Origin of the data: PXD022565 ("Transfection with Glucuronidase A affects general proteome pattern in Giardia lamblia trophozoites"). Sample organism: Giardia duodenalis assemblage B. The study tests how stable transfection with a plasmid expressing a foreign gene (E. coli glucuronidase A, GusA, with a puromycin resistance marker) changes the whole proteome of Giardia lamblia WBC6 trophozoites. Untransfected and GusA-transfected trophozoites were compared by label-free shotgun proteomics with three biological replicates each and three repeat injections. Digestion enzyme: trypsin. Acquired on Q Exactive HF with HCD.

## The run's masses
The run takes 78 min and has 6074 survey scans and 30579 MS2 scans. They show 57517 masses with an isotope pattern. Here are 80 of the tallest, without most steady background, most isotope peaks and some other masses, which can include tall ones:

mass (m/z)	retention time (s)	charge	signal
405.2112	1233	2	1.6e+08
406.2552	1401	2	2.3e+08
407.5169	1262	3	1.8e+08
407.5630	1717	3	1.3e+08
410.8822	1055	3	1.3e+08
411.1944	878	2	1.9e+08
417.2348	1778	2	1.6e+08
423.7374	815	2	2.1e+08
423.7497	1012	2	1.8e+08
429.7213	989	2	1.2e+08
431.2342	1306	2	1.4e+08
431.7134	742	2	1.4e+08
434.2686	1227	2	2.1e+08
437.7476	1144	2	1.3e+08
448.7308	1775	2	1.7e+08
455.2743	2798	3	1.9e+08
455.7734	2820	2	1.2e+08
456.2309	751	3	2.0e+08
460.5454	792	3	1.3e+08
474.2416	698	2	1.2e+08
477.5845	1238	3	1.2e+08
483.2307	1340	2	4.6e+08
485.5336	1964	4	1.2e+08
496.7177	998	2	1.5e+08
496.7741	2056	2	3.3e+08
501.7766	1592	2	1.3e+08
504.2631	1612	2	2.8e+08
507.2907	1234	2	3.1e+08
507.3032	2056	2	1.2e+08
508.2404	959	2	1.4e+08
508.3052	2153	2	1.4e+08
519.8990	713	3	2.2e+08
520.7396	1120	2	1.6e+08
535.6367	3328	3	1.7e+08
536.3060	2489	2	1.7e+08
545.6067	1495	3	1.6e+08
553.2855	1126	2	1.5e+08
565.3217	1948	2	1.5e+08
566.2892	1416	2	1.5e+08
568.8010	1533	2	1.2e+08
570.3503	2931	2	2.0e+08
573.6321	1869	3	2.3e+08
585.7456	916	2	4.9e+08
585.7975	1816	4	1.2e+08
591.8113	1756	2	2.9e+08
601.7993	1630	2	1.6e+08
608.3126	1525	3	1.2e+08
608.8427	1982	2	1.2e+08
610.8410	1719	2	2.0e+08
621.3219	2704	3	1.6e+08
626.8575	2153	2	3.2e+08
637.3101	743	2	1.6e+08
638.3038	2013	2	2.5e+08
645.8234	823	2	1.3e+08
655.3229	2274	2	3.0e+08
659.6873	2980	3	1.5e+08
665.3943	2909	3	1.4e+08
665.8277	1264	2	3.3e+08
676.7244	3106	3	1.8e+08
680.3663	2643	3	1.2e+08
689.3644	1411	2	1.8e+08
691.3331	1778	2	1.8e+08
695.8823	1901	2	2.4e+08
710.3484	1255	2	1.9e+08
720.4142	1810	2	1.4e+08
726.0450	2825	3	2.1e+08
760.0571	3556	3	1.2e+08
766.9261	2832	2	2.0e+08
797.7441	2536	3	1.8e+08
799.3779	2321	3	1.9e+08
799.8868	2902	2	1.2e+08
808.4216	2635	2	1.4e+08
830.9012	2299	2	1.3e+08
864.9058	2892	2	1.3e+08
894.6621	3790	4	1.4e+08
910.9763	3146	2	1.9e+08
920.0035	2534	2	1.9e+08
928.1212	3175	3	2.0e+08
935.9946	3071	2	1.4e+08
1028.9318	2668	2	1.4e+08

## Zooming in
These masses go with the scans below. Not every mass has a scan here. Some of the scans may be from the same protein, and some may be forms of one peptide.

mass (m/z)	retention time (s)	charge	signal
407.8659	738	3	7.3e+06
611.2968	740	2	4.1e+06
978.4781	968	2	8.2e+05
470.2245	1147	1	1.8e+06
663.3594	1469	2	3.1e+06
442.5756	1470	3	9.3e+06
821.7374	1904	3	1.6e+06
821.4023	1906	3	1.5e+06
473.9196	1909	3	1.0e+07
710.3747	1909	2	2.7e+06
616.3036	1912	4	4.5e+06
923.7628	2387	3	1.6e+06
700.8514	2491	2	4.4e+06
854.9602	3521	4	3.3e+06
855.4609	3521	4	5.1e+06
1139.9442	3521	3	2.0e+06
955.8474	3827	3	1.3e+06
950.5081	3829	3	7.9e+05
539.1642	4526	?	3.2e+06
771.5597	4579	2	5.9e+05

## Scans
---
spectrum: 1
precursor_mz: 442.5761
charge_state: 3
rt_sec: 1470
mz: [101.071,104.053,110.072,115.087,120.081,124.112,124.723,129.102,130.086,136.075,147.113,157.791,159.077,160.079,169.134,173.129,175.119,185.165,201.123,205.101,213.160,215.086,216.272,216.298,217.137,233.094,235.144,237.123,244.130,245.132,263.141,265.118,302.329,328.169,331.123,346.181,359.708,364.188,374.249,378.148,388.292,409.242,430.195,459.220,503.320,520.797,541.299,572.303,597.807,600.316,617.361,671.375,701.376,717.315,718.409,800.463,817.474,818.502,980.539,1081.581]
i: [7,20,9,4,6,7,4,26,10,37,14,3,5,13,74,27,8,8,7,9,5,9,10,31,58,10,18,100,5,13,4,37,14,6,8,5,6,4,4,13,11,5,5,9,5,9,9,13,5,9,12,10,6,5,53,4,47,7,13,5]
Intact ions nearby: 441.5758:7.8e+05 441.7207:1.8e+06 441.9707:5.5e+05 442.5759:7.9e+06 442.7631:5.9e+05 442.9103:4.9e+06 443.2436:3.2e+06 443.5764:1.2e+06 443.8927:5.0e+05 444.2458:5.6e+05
Possible peptides:
#1 IMTYVTNDKIK | firm, 99%
Ions assigned:
104.053: Imm-M
129.102: y1-H2O
130.086: y1-NH3
136.075: Imm-Y
147.113: y1
217.137: a2
245.132: b2
328.169: b3-H2O
331.123: internal TND
346.181: b3
359.708: y6 2+
364.188: internal TYV
388.292: y3
409.242: y7 2+
430.195: internal VTND
459.220: internal TNDK
503.320: y4
541.299: y9 2+
597.807: y10-H2O 2+
617.361: y5
718.409: y6
817.474: y7
980.539: y8
1081.581: y9

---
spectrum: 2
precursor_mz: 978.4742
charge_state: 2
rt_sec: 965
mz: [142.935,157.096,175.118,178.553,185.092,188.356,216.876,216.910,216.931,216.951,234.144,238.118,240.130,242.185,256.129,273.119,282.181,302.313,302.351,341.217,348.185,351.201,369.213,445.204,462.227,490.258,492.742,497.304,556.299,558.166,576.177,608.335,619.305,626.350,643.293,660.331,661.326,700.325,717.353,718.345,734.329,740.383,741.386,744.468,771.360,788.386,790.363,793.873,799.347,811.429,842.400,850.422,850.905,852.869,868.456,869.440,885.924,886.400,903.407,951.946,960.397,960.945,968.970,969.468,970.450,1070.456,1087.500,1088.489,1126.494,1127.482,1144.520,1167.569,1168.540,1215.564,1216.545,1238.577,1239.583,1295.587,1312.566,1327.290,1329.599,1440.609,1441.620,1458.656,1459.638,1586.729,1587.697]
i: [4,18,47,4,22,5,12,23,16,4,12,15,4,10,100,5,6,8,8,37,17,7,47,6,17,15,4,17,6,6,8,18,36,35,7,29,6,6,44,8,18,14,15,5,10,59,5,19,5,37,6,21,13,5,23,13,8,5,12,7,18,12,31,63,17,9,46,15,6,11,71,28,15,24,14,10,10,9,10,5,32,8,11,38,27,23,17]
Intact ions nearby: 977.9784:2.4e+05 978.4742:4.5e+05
Possible peptides: unassigned

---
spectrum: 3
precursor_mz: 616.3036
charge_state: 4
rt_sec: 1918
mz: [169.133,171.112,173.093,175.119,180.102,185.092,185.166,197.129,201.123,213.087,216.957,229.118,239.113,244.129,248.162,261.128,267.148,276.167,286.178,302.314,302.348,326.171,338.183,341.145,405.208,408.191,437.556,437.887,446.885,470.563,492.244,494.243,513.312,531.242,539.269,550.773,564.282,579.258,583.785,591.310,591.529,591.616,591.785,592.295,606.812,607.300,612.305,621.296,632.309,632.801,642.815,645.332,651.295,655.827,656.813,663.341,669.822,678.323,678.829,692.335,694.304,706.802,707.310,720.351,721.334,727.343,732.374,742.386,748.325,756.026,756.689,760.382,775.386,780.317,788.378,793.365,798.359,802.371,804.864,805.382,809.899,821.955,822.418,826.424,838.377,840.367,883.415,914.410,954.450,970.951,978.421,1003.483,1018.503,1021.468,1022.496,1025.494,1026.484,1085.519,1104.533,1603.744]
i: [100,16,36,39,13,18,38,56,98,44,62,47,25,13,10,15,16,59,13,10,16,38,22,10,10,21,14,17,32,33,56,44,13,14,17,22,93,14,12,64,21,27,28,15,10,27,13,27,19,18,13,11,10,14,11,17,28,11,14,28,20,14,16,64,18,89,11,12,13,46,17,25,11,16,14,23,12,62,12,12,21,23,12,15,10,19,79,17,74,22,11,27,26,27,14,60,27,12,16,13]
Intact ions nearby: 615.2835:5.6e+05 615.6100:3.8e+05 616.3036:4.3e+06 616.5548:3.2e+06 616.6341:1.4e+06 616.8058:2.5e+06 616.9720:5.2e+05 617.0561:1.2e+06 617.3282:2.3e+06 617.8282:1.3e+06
Possible peptides:
#1 VPPDILSHPQDTHAAYEVSETR | firm, 99%
Ions assigned:
169.133: a2
175.119: y1
197.129: b2
276.167: y2
326.171: internal PDI
338.183: internal LSH
341.145: internal PQD
405.208: y3
492.244: y4
591.310: y5
591.785: b11-NH3 2+
632.309: y11 2+
663.341: internal PDILSH
720.351: y6
756.026: y20 3+
788.378: y21 3+
793.365: y14-H2O 2+
802.371: y14 2+
883.415: y7
914.410: y16 2+
954.450: y8
970.951: y17 2+
1018.503: y18-H2O 2+
1025.494: y9
1085.519: b20-NH3 2+
1603.744: y14

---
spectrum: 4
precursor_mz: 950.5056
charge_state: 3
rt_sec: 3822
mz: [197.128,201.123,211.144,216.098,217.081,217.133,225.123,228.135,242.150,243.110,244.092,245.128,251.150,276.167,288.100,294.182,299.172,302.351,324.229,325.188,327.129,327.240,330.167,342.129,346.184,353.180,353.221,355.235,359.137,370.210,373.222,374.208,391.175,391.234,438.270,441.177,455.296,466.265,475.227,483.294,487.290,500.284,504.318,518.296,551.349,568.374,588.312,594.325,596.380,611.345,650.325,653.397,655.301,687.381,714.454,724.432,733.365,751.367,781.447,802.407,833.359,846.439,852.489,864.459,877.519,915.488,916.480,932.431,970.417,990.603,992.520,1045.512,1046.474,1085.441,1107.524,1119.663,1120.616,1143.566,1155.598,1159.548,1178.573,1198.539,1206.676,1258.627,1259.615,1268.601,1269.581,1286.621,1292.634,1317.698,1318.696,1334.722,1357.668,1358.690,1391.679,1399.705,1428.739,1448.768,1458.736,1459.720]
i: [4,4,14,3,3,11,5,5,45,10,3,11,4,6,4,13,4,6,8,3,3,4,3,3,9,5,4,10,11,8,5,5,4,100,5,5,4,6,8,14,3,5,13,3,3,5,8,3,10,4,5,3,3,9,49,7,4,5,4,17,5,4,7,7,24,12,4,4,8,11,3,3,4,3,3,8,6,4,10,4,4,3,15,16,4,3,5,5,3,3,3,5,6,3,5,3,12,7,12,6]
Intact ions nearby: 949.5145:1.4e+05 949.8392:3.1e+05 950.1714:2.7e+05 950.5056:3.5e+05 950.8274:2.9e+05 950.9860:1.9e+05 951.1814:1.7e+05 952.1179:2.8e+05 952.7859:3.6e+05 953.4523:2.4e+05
Possible peptides:
#1 LQIGALGAGASTDMLNQSELYPLLPFK as its M+2 isotope | firm, 99%
Ions assigned:
211.144: internal PL
216.098: internal QS
217.081: internal TD
217.133: internal PF-CO
225.123: b2-NH3
228.135: internal LN
242.150: b2
243.110: internal NQ
245.128: internal PF
294.182: y2
299.172: internal QIG
324.229: internal PLL
327.240: a3
330.167: internal SEL
355.235: b3
370.210: internal QIGA
373.222: y3-H2O
374.208: y3-NH3
391.234: y3
455.296: a5
466.265: b5-NH3
483.294: b5
487.290: y4-NH3
504.318: y4
596.380: b6
653.397: b7
714.454: y6
724.432: b8
781.447: b9
852.489: b10
877.519: y7
990.603: y8
1119.663: y9
1155.598: b13
1206.676: y10
1286.621: b14
1317.698: y11-NH3
1318.696: y11-NH3 13C
1334.722: y11
1358.690: y26-H2O 2+
1399.705: b15
1448.768: y12

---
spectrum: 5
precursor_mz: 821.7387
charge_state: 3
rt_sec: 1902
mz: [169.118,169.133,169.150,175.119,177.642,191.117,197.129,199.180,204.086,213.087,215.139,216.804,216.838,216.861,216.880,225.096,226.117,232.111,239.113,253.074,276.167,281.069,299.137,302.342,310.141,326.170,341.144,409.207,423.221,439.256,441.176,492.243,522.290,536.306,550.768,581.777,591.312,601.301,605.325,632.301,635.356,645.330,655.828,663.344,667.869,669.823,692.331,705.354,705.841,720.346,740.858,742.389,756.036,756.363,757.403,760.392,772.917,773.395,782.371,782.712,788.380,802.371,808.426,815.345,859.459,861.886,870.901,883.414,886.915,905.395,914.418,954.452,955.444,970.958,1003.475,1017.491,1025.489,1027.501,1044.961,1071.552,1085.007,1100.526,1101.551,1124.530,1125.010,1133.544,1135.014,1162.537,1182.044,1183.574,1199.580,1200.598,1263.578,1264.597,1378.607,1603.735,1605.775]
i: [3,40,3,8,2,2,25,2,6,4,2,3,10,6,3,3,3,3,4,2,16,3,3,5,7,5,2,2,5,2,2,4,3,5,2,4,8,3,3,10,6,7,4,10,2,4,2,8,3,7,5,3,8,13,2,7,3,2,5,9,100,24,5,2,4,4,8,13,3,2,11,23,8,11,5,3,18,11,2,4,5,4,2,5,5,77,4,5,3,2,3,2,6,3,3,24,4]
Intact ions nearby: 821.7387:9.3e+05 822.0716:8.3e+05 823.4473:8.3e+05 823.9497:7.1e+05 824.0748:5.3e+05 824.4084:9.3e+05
Possible peptides:
#1 VPPDILSHPQDTHAAYEVSETR as its M+1 isotope | firm, 99%
Ions assigned:
169.133: a2
175.119: y1
197.129: b2
213.087: internal PD
225.096: internal SH
226.117: internal PQ
239.113: internal TH
276.167: y2
310.141: internal PPD
326.170: internal PDI
341.144: internal PQD
409.207: b4
423.221: internal PPDI
439.256: internal PDIL
492.243: y4
522.290: b5
536.306: internal PPDIL
581.777: y10 2+
591.312: y5
632.301: y11 2+
663.344: internal PDILSH
720.346: y6
788.380: y21 3+
802.371: y14 2+
859.459: b8
861.886: y15-H2O 2+
870.901: y15 2+
883.414: y7
914.418: y16 2+
954.452: y8
970.958: y17 2+
1025.489: y9
1027.501: y18 2+
1085.007: y19 2+
1124.530: y20-H2O 2+
1125.010: y20-NH3 2+
1133.544: y20 2+
1162.537: y10
1263.578: y11
1378.607: y12
1603.735: y14

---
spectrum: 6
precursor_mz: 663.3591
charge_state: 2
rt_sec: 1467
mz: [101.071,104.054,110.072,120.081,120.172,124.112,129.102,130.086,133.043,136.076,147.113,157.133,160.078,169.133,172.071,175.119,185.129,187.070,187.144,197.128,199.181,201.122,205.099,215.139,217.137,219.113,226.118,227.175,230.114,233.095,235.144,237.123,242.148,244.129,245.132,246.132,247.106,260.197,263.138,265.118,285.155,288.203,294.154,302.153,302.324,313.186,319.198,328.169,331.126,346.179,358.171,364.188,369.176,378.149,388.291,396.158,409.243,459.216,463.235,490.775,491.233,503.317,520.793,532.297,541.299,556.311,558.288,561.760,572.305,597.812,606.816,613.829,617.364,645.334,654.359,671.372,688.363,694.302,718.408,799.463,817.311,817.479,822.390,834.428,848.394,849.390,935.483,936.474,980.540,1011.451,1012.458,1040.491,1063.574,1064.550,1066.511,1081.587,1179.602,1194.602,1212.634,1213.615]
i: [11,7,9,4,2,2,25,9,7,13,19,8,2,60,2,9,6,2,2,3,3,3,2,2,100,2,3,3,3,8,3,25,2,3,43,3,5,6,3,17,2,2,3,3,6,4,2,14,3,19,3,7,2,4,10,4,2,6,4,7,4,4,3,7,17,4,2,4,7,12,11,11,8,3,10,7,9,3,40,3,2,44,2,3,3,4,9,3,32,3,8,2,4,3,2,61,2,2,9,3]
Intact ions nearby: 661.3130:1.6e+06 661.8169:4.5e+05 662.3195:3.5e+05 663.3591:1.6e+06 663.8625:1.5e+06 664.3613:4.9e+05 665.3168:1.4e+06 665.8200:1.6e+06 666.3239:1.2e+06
The same neutral mass as scan 1, in a different charge state and at about the same time. Shared peaks include scan 1's y4, y5, y6, y7, y7 2+, y8, y9 and y9 2+.
Possible peptides:
#1 IMTYVTNDKIK | firm, 99%
Ions assigned:
104.054: Imm-M
129.102: y1-H2O
130.086: y1-NH3
136.076: Imm-Y
147.113: y1
201.122: internal VT
205.099: internal MT-CO
217.137: a2
233.095: internal MT
235.144: internal YV-CO
237.123: internal TY-CO
244.129: internal DK
245.132: b2
247.106: internal TY-H2O
260.197: y2
263.138: internal YV
265.118: internal TY
328.169: b3-H2O
331.126: internal TND
346.179: b3
358.171: internal NDK
364.188: internal TYV
378.149: internal MTY-H2O
388.291: y3
396.158: internal MTY
409.243: y7 2+
459.216: internal TNDK
490.775: y8 2+
491.233: b4-H2O
503.317: y4
532.297: y9-H2O 2+
541.299: y9 2+
597.812: y10-H2O 2+
606.816: y10 2+
617.364: y5
654.359: precursor-H2O 2+
718.408: y6
799.463: y7-H2O
817.479: y7
980.540: y8
1063.574: y9-H2O
1064.550: y9-NH3
1066.511: b9
1081.587: y9
1179.602: b10
1212.634: y10

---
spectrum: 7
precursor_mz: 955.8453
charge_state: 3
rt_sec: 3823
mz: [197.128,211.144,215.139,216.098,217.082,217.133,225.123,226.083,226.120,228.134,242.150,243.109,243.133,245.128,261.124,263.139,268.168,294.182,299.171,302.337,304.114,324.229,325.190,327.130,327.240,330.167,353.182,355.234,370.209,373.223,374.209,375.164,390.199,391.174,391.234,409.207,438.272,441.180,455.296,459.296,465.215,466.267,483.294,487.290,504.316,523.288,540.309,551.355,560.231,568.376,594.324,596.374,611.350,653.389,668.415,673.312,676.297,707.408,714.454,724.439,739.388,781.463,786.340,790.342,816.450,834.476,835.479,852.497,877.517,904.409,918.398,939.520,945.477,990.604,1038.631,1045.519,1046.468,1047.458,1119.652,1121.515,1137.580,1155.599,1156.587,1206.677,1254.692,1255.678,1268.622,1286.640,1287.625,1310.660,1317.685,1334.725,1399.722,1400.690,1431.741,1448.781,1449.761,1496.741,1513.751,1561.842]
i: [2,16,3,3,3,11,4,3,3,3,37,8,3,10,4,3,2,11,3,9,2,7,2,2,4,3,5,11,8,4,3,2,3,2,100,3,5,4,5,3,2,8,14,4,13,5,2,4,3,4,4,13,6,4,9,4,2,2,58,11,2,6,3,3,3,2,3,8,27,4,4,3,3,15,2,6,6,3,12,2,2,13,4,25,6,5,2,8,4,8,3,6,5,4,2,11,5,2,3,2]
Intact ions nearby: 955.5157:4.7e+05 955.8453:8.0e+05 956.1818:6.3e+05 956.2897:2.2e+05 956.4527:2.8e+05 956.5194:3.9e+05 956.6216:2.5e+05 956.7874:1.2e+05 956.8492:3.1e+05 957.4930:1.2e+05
Possible peptides:
#1 LQIGALGAGASTDM[+15.9949]LNQSELYPLLPFK as its M+2 isotope | good, 85%
Ions assigned:
211.144: internal PL
215.139: internal EL-CO
216.098: internal QS
217.082: internal TD
217.133: internal PF-CO
225.123: b2-NH3
228.134: internal LN
242.150: b2
243.109: internal NQ
243.133: internal EL
245.128: internal PF
261.124: internal M[+15.9949]L
294.182: y2
299.171: internal QIG
304.114: internal STD
324.229: internal PLL
327.240: a3
330.167: internal SEL
355.234: b3
370.209: internal QIGA
373.223: y3-H2O
374.209: y3-NH3
391.234: y3
455.296: a5
466.267: b5-NH3
483.294: b5
487.290: y4-NH3
504.316: y4
596.374: b6
653.389: b7
707.408: b8-NH3
714.454: y6
724.439: b8
781.463: b9
834.476: b10-H2O
835.479: b10-NH3
852.497: b10
877.517: y7
939.520: b11
990.604: y8
1119.652: y9
1137.580: b13-H2O
1155.599: b13
1206.677: y10
1317.685: y11-NH3
1334.725: y11
1431.741: y12-NH3
1448.781: y12
1561.842: y13

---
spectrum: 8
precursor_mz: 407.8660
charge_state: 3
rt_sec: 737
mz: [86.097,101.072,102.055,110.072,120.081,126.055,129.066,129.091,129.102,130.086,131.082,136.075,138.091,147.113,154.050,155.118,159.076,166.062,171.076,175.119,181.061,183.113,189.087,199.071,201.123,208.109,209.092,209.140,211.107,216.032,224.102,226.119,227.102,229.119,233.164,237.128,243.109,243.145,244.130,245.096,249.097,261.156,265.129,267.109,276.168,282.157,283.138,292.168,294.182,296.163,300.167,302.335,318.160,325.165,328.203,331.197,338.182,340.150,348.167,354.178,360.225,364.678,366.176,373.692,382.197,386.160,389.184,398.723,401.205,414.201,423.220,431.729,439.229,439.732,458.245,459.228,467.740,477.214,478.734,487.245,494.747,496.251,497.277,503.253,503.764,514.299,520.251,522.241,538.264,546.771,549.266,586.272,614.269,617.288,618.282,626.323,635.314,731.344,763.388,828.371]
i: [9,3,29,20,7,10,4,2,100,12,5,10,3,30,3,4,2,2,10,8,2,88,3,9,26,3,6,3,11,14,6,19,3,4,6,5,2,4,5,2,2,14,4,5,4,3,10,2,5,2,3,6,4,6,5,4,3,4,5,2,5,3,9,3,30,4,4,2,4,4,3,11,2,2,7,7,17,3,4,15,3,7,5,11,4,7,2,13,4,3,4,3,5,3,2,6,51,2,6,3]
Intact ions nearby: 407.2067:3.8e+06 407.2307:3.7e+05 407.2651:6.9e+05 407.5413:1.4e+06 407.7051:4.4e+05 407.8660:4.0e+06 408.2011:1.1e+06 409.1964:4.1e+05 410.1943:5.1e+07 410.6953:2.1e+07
Possible peptides:
#1 ESAGNKPEAYR | firm, 99%
Ions assigned:
102.055: a1
136.075: Imm-Y
175.119: y1
189.087: a2
199.071: b2-H2O
318.160: y5 2+
338.182: y2
373.692: y6-NH3 2+
439.229: y7 2+
459.228: y8-NH3 2+
467.740: y8 2+
494.747: y9-NH3 2+
503.253: y9 2+
520.251: y4-H2O
538.264: y4
546.771: y10 2+
618.282: y5-NH3
635.314: y5

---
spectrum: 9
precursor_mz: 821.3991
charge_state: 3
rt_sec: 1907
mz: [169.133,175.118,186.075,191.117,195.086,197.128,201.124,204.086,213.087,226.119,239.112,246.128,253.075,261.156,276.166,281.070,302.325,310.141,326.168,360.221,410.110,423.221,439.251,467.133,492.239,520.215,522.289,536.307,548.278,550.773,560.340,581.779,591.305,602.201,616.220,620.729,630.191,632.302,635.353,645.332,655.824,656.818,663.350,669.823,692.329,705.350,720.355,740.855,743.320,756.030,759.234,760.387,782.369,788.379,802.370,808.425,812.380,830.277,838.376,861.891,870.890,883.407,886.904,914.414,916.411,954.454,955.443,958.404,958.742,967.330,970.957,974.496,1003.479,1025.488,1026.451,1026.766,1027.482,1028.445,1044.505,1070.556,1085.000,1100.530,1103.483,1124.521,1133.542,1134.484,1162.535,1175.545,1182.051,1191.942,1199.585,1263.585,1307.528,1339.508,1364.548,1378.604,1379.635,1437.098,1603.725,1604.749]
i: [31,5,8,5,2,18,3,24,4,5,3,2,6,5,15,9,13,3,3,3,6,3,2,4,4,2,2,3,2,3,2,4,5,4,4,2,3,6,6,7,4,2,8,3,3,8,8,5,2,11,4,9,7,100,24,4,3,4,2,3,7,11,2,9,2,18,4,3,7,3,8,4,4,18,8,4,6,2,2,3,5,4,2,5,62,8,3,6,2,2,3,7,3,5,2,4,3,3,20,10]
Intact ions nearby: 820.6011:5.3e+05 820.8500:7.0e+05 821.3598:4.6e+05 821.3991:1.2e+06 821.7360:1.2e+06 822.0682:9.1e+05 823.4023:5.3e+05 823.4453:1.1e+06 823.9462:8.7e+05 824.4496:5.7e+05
Same neutral mass as scan 3, in a different charge state and at about the same time. The peaks in common include scan 3's y9, y11 2+, y14, y14 2+, y16 2+, y17 2+, y20 3+ and y21 3+.
Possible peptides:
#1 VPPDILSHPQDTHAAYEVSETR | firm, 99%
Ions assigned:
169.133: a2
175.118: y1
197.128: b2
201.124: internal LS
213.087: internal PD
226.119: internal PQ
239.112: internal TH
276.166: y2
310.141: internal PPD
326.168: internal PDI
423.221: internal PPDI
439.251: internal PDIL
492.239: y4
522.289: b5
536.307: internal PPDIL
581.779: y10 2+
591.305: y5
632.302: y11 2+
720.355: y6
756.030: y20 3+
788.379: y21 3+
802.370: y14 2+
861.891: y15-H2O 2+
870.890: y15 2+
883.407: y7
914.414: y16 2+
954.454: y8
970.957: y17 2+
1025.488: y9
1027.482: y18 2+
1085.000: y19 2+
1124.521: y20-H2O 2+
1133.542: y20 2+
1162.535: y10
1182.051: y21 2+
1199.585: b11
1263.585: y11
1378.604: y12
1603.725: y14

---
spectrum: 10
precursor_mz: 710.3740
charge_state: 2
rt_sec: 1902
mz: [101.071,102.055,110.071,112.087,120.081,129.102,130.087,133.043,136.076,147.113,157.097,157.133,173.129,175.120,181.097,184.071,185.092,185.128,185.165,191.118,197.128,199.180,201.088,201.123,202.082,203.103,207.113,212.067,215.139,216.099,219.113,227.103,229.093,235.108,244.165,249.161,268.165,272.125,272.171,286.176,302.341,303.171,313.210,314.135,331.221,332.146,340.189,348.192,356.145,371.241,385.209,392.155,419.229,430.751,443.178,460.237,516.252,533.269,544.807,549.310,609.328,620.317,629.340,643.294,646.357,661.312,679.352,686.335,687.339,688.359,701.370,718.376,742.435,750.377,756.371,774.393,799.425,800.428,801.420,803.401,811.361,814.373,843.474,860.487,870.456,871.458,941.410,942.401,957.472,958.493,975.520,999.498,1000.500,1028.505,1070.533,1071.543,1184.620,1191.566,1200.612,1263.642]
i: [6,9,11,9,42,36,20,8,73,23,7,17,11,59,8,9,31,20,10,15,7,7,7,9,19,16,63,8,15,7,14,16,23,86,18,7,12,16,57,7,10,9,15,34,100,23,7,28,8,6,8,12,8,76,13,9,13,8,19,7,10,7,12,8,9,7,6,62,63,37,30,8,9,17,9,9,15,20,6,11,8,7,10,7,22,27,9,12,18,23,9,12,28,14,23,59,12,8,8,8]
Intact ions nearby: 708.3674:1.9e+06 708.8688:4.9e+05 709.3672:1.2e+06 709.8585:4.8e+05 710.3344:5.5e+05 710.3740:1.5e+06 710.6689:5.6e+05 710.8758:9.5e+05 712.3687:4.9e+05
Possible peptides:
#1 TTEIDTLISDRR | firm, 99%
Ions assigned:
102.055: Imm-E
112.087: Imm-R-NH3
175.120: y1
185.092: b2-H2O
203.103: b2
313.210: y2-H2O
314.135: b3-H2O
331.221: y2
332.146: b3
430.751: y7 2+
516.252: y4-NH3
533.269: y4
544.807: y9 2+
609.328: y10 2+
629.340: y5-NH3
643.294: b6-H2O
646.357: y5
661.312: b6
701.370: precursor-H2O 2+
742.435: y6-NH3
756.371: b7-H2O
774.393: b7
843.474: y7-NH3
860.487: y7
958.493: y8-NH3
975.520: y8
1200.612: y10-NH3

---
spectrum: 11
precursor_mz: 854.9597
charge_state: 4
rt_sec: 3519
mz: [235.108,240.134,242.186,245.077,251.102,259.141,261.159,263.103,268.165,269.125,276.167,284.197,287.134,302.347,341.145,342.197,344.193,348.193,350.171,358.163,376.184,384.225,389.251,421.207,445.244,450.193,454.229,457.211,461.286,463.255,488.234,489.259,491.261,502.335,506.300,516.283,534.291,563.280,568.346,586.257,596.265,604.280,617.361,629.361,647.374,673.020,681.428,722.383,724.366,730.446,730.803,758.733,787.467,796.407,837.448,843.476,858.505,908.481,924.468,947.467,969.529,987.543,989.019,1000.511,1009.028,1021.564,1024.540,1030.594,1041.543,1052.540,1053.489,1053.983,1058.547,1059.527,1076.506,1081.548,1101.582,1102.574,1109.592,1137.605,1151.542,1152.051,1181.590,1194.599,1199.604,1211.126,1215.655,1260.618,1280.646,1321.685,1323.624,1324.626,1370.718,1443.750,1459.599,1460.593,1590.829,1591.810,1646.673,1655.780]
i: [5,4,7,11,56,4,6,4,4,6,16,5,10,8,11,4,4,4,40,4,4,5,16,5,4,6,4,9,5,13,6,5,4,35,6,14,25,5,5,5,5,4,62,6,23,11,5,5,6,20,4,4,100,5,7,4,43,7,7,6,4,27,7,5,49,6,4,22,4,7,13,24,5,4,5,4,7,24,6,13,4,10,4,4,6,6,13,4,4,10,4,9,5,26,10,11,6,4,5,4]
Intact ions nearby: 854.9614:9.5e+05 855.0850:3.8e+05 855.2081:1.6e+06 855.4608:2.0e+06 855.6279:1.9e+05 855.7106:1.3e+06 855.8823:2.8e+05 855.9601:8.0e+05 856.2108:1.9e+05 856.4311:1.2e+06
Possible peptides:
#1 SYVLALKPSAPQDLSQKFPMLDEAGIDLLTR | firm, 99%
Ions assigned:
242.186: internal LK
245.077: internal DE
251.102: b2
259.141: y2-NH3
276.167: y2
284.197: internal VLA
341.145: internal PQD
344.193: internal SQK
350.171: b3
358.163: internal LDE
384.225: internal KPSA
389.251: y3
445.244: b4-H2O
454.229: internal PQDL
457.211: internal PMLD
463.255: b4
491.261: internal SQKF
502.335: y4
506.300: a5
516.283: b5-H2O
534.291: b5
586.257: internal PMLDE
596.265: internal PSAPQD
617.361: y5
629.361: b6-H2O
647.374: b6
722.383: y13 2+
730.446: y6
787.467: y7
796.407: y21 3+
858.505: y8
969.529: y9-H2O
987.543: y9
1030.594: b10
1101.582: b20 2+
1102.574: y10
1215.655: y11
1321.685: y24 2+
1370.718: b13
1443.750: y13
1590.829: y14

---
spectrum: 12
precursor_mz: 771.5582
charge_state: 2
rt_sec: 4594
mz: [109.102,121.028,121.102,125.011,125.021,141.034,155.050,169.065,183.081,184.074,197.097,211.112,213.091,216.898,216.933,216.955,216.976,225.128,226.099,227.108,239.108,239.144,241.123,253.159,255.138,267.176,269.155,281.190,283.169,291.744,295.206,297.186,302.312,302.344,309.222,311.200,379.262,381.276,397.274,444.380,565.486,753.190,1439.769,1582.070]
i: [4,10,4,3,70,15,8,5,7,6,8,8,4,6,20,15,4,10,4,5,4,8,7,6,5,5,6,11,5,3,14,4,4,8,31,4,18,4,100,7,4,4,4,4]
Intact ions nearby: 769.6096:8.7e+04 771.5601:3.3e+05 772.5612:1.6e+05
Possible peptides: unknown

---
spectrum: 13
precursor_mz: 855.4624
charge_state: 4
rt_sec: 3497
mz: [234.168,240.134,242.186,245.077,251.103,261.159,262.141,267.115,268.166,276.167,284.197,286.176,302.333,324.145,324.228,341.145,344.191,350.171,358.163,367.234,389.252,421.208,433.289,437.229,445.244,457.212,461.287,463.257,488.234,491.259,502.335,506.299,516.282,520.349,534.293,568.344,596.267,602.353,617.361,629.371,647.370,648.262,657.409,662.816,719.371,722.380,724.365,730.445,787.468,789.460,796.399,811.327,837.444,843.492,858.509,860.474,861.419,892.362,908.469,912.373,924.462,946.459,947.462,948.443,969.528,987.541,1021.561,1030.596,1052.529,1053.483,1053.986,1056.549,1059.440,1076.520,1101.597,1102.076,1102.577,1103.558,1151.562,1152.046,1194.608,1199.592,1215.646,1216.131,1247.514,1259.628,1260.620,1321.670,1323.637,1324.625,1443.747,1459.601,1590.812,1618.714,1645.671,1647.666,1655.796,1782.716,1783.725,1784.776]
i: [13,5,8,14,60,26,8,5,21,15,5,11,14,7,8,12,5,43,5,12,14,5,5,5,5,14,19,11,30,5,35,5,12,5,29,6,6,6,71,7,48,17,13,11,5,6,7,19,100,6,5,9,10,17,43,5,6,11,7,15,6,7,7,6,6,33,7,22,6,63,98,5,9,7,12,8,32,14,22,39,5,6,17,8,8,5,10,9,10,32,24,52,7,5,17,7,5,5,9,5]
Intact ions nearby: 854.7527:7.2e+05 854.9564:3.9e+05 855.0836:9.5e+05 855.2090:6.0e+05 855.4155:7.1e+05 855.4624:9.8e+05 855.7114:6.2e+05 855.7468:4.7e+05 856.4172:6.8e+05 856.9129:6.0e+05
Possible peptides:
#1 SYVLALKPSAPQDLSQKFPMLDEAGIDLLTR as its M+2 isotope | fair, 70%
#2 SYVLALKPSAPQ[+0.9840]DLSQKFPMLDEAGIDLLTR as its M+1 isotope | speculative, 15%
#3 SYVLALKPSAPQDLSQ[+0.9840]KFPMLDEAGIDLLTR as its M+1 isotope | speculative, 10%
Ions assigned (top candidate):
242.186: internal LK
245.077: internal DE
251.103: b2
276.167: y2
284.197: internal VLA
341.145: internal PQD
344.191: internal SQK
350.171: b3
358.163: internal LDE
389.252: y3
445.244: b4-H2O
457.212: internal PMLD
463.257: b4
491.259: internal SQKF
502.335: y4
506.299: a5
516.282: b5-H2O
534.293: b5
596.267: internal PSAPQD
617.361: y5
629.371: b6-H2O
647.370: b6
722.380: y13 2+
730.445: y6
787.468: y7
858.509: y8
969.528: y9-H2O
987.541: y9
1030.596: b10
1101.597: b20 2+
1102.577: y10
1215.646: y11
1321.670: y24 2+
1443.747: y13
1590.812: y14

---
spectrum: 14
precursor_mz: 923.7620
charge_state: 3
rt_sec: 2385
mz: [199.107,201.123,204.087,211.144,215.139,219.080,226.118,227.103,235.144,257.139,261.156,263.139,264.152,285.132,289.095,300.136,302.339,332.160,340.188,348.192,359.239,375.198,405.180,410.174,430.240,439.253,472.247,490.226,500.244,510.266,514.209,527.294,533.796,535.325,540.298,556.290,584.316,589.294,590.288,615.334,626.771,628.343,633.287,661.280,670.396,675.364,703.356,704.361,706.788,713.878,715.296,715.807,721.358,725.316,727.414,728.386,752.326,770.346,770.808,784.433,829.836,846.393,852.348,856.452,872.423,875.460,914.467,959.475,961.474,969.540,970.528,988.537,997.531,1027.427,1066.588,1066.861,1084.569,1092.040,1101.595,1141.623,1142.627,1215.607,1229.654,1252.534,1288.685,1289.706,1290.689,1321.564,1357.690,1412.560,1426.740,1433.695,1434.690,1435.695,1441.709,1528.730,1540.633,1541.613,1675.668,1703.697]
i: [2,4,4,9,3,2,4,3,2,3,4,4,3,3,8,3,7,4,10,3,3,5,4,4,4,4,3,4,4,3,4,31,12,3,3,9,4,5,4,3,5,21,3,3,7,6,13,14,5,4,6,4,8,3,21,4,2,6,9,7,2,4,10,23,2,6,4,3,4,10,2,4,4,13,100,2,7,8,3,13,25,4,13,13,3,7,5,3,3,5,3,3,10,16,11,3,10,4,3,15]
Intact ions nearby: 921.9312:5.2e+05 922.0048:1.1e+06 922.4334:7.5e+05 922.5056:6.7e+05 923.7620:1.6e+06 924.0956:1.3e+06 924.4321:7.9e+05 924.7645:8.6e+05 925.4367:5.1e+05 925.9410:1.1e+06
Possible peptides:
#1 SPFSVDHPC[+57.0215]PQC[+57.0215]QYPLEVTPPGTR | firm, 99%
Ions assigned:
199.107: internal TP
201.123: internal VT
211.144: internal PL
226.118: internal PQ
264.152: y5 2+
289.095: internal QC[+57.0215]
332.160: b3
340.188: internal PLE
430.240: y4
439.253: internal PLEV
500.244: b5-H2O
510.266: y5-NH3
514.209: b9 2+
527.294: y5
533.796: y10 2+
615.334: y11 2+
626.771: b11 2+
628.343: y6
633.287: b6
706.788: b12 2+
727.414: y7
752.326: b7-H2O
770.346: b7
770.808: b13 2+
852.348: b14 2+
856.452: y8
969.540: y9
1027.427: b9
1066.588: y10
1229.654: y11
1252.534: b11
1357.690: y12
1412.560: b12
1540.633: b13
1703.697: b14

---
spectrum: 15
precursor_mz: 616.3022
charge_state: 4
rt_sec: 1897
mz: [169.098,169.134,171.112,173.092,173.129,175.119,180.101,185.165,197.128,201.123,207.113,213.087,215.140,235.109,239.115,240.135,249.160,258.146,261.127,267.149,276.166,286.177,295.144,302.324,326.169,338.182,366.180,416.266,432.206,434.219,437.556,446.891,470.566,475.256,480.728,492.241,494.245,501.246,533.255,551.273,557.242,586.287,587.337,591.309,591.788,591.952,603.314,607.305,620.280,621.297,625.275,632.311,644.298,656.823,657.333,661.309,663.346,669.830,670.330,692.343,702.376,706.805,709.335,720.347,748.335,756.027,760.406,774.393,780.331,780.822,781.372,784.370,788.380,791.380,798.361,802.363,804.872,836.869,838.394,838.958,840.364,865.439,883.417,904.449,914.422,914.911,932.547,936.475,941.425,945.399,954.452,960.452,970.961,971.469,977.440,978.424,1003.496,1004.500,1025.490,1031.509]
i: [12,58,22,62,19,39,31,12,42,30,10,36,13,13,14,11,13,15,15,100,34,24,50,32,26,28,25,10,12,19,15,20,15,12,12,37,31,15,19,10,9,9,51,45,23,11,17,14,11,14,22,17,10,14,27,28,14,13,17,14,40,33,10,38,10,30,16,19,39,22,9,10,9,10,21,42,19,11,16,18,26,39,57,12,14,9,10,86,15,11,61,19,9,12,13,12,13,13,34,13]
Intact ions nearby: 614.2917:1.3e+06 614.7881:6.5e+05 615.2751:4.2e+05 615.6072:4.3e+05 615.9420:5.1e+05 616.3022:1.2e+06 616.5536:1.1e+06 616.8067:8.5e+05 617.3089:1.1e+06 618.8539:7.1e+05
Same neutral mass as scan 9, in a different charge state and at about the same time. The peaks in common include scan 9's y8, y9, y11 2+, y14 2+, y16 2+, y17 2+, y20 3+ and y21 3+.
Possible peptides:
#1 VPPDILSHPQDTHAAYEVSETR | firm, 99%
Ions assigned:
169.134: a2
175.119: y1
197.128: b2
276.166: y2
326.169: internal PDI
338.182: internal LSH
492.241: y4
591.309: y5
591.788: b11-NH3 2+
632.311: y11 2+
663.346: internal PDILSH
720.347: y6
756.027: y20 3+
788.380: y21 3+
802.363: y14 2+
883.417: y7
914.422: y16 2+
954.452: y8
970.961: y17 2+
971.469: y17 2+ 13C
1025.490: y9

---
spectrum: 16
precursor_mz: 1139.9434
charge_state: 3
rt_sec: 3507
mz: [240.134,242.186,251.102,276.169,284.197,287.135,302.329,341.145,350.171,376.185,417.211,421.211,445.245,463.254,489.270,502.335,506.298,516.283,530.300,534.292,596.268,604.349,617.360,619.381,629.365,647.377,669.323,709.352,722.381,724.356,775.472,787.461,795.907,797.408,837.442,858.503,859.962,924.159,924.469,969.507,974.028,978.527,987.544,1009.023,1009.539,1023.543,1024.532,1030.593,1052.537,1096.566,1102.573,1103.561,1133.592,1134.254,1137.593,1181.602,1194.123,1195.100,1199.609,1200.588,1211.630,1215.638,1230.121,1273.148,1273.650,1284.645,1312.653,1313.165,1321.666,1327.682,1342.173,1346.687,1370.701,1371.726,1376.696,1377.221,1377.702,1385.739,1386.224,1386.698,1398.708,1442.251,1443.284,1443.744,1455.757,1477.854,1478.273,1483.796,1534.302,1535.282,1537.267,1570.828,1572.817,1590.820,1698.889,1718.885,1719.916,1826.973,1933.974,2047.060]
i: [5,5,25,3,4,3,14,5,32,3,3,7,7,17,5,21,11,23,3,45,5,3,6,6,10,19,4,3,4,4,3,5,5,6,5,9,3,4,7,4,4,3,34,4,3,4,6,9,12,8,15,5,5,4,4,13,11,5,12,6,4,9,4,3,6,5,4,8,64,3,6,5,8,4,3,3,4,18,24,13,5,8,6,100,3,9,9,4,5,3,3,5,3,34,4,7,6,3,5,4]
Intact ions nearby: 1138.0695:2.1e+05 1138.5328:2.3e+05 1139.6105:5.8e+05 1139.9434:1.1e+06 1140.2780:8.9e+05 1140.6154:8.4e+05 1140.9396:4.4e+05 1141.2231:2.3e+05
Possible peptides:
#1 SYVLALKPSAPQDLSQKFPMLDEAGIDLLTR as its M+1 isotope | firm, 99%
Ions assigned:
242.186: internal LK
251.102: b2
276.169: y2
284.197: internal VLA
341.145: internal PQD
350.171: b3
445.245: b4-H2O
463.254: b4
502.335: y4
506.298: a5
516.283: b5-H2O
534.292: b5
596.268: internal PSAPQD
617.360: y5
619.381: a6
629.365: b6-H2O
647.377: b6
669.323: internal PQDLSQ
722.381: y13 2+
775.472: b7
787.461: y7
795.907: y14 2+
858.503: y8
859.962: y15 2+
978.527: b18-H2O 2+
987.544: y9
1030.593: b10
1102.573: y10
1133.592: precursor-H2O 3+
1194.123: y21 2+
1215.638: y11
1273.148: y23 2+
1273.650: y23 2+ 13C
1312.653: y24-H2O 2+
1313.165: y24-NH3 2+
1321.666: y24 2+
1346.687: y12
1376.696: y25-H2O 2+
1377.221: y25-NH3 2+
1385.739: y25 2+
1442.251: y26 2+
1443.744: y13
1483.796: b14
1534.302: y28 2+
1570.828: b15
1572.817: y14-H2O
1590.820: y14
1698.889: b16
1718.885: y15
1826.973: b17
1933.974: y17
2047.060: y18

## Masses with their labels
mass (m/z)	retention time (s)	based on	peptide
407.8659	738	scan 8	ESAGNKPEAYR
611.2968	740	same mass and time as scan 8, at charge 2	ESAGNKPEAYR
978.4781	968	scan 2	unknown
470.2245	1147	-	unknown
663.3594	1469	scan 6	IMTYVTNDKIK
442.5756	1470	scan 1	IMTYVTNDKIK
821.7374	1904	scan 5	VPPDILSHPQDTHAAYEVSETR as its M+1 isotope
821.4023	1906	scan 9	VPPDILSHPQDTHAAYEVSETR
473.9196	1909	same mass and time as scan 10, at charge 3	TTEIDTLISDRR
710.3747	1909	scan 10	TTEIDTLISDRR
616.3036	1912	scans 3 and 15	VPPDILSHPQDTHAAYEVSETR
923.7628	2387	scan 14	SPFSVDHPC[+57.0215]PQC[+57.0215]QYPLEVTPPGTR
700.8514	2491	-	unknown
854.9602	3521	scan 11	SYVLALKPSAPQDLSQKFPMLDEAGIDLLTR
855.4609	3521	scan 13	SYVLALKPSAPQDLSQKFPMLDEAGIDLLTR as its M+2 isotope (uncertain)
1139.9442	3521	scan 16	SYVLALKPSAPQDLSQKFPMLDEAGIDLLTR as its M+1 isotope
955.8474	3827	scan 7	LQIGALGAGASTDM[+15.9949]LNQSELYPLLPFK as its M+2 isotope
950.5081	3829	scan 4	LQIGALGAGASTDMLNQSELYPLLPFK as its M+2 isotope
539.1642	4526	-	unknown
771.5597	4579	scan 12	unknown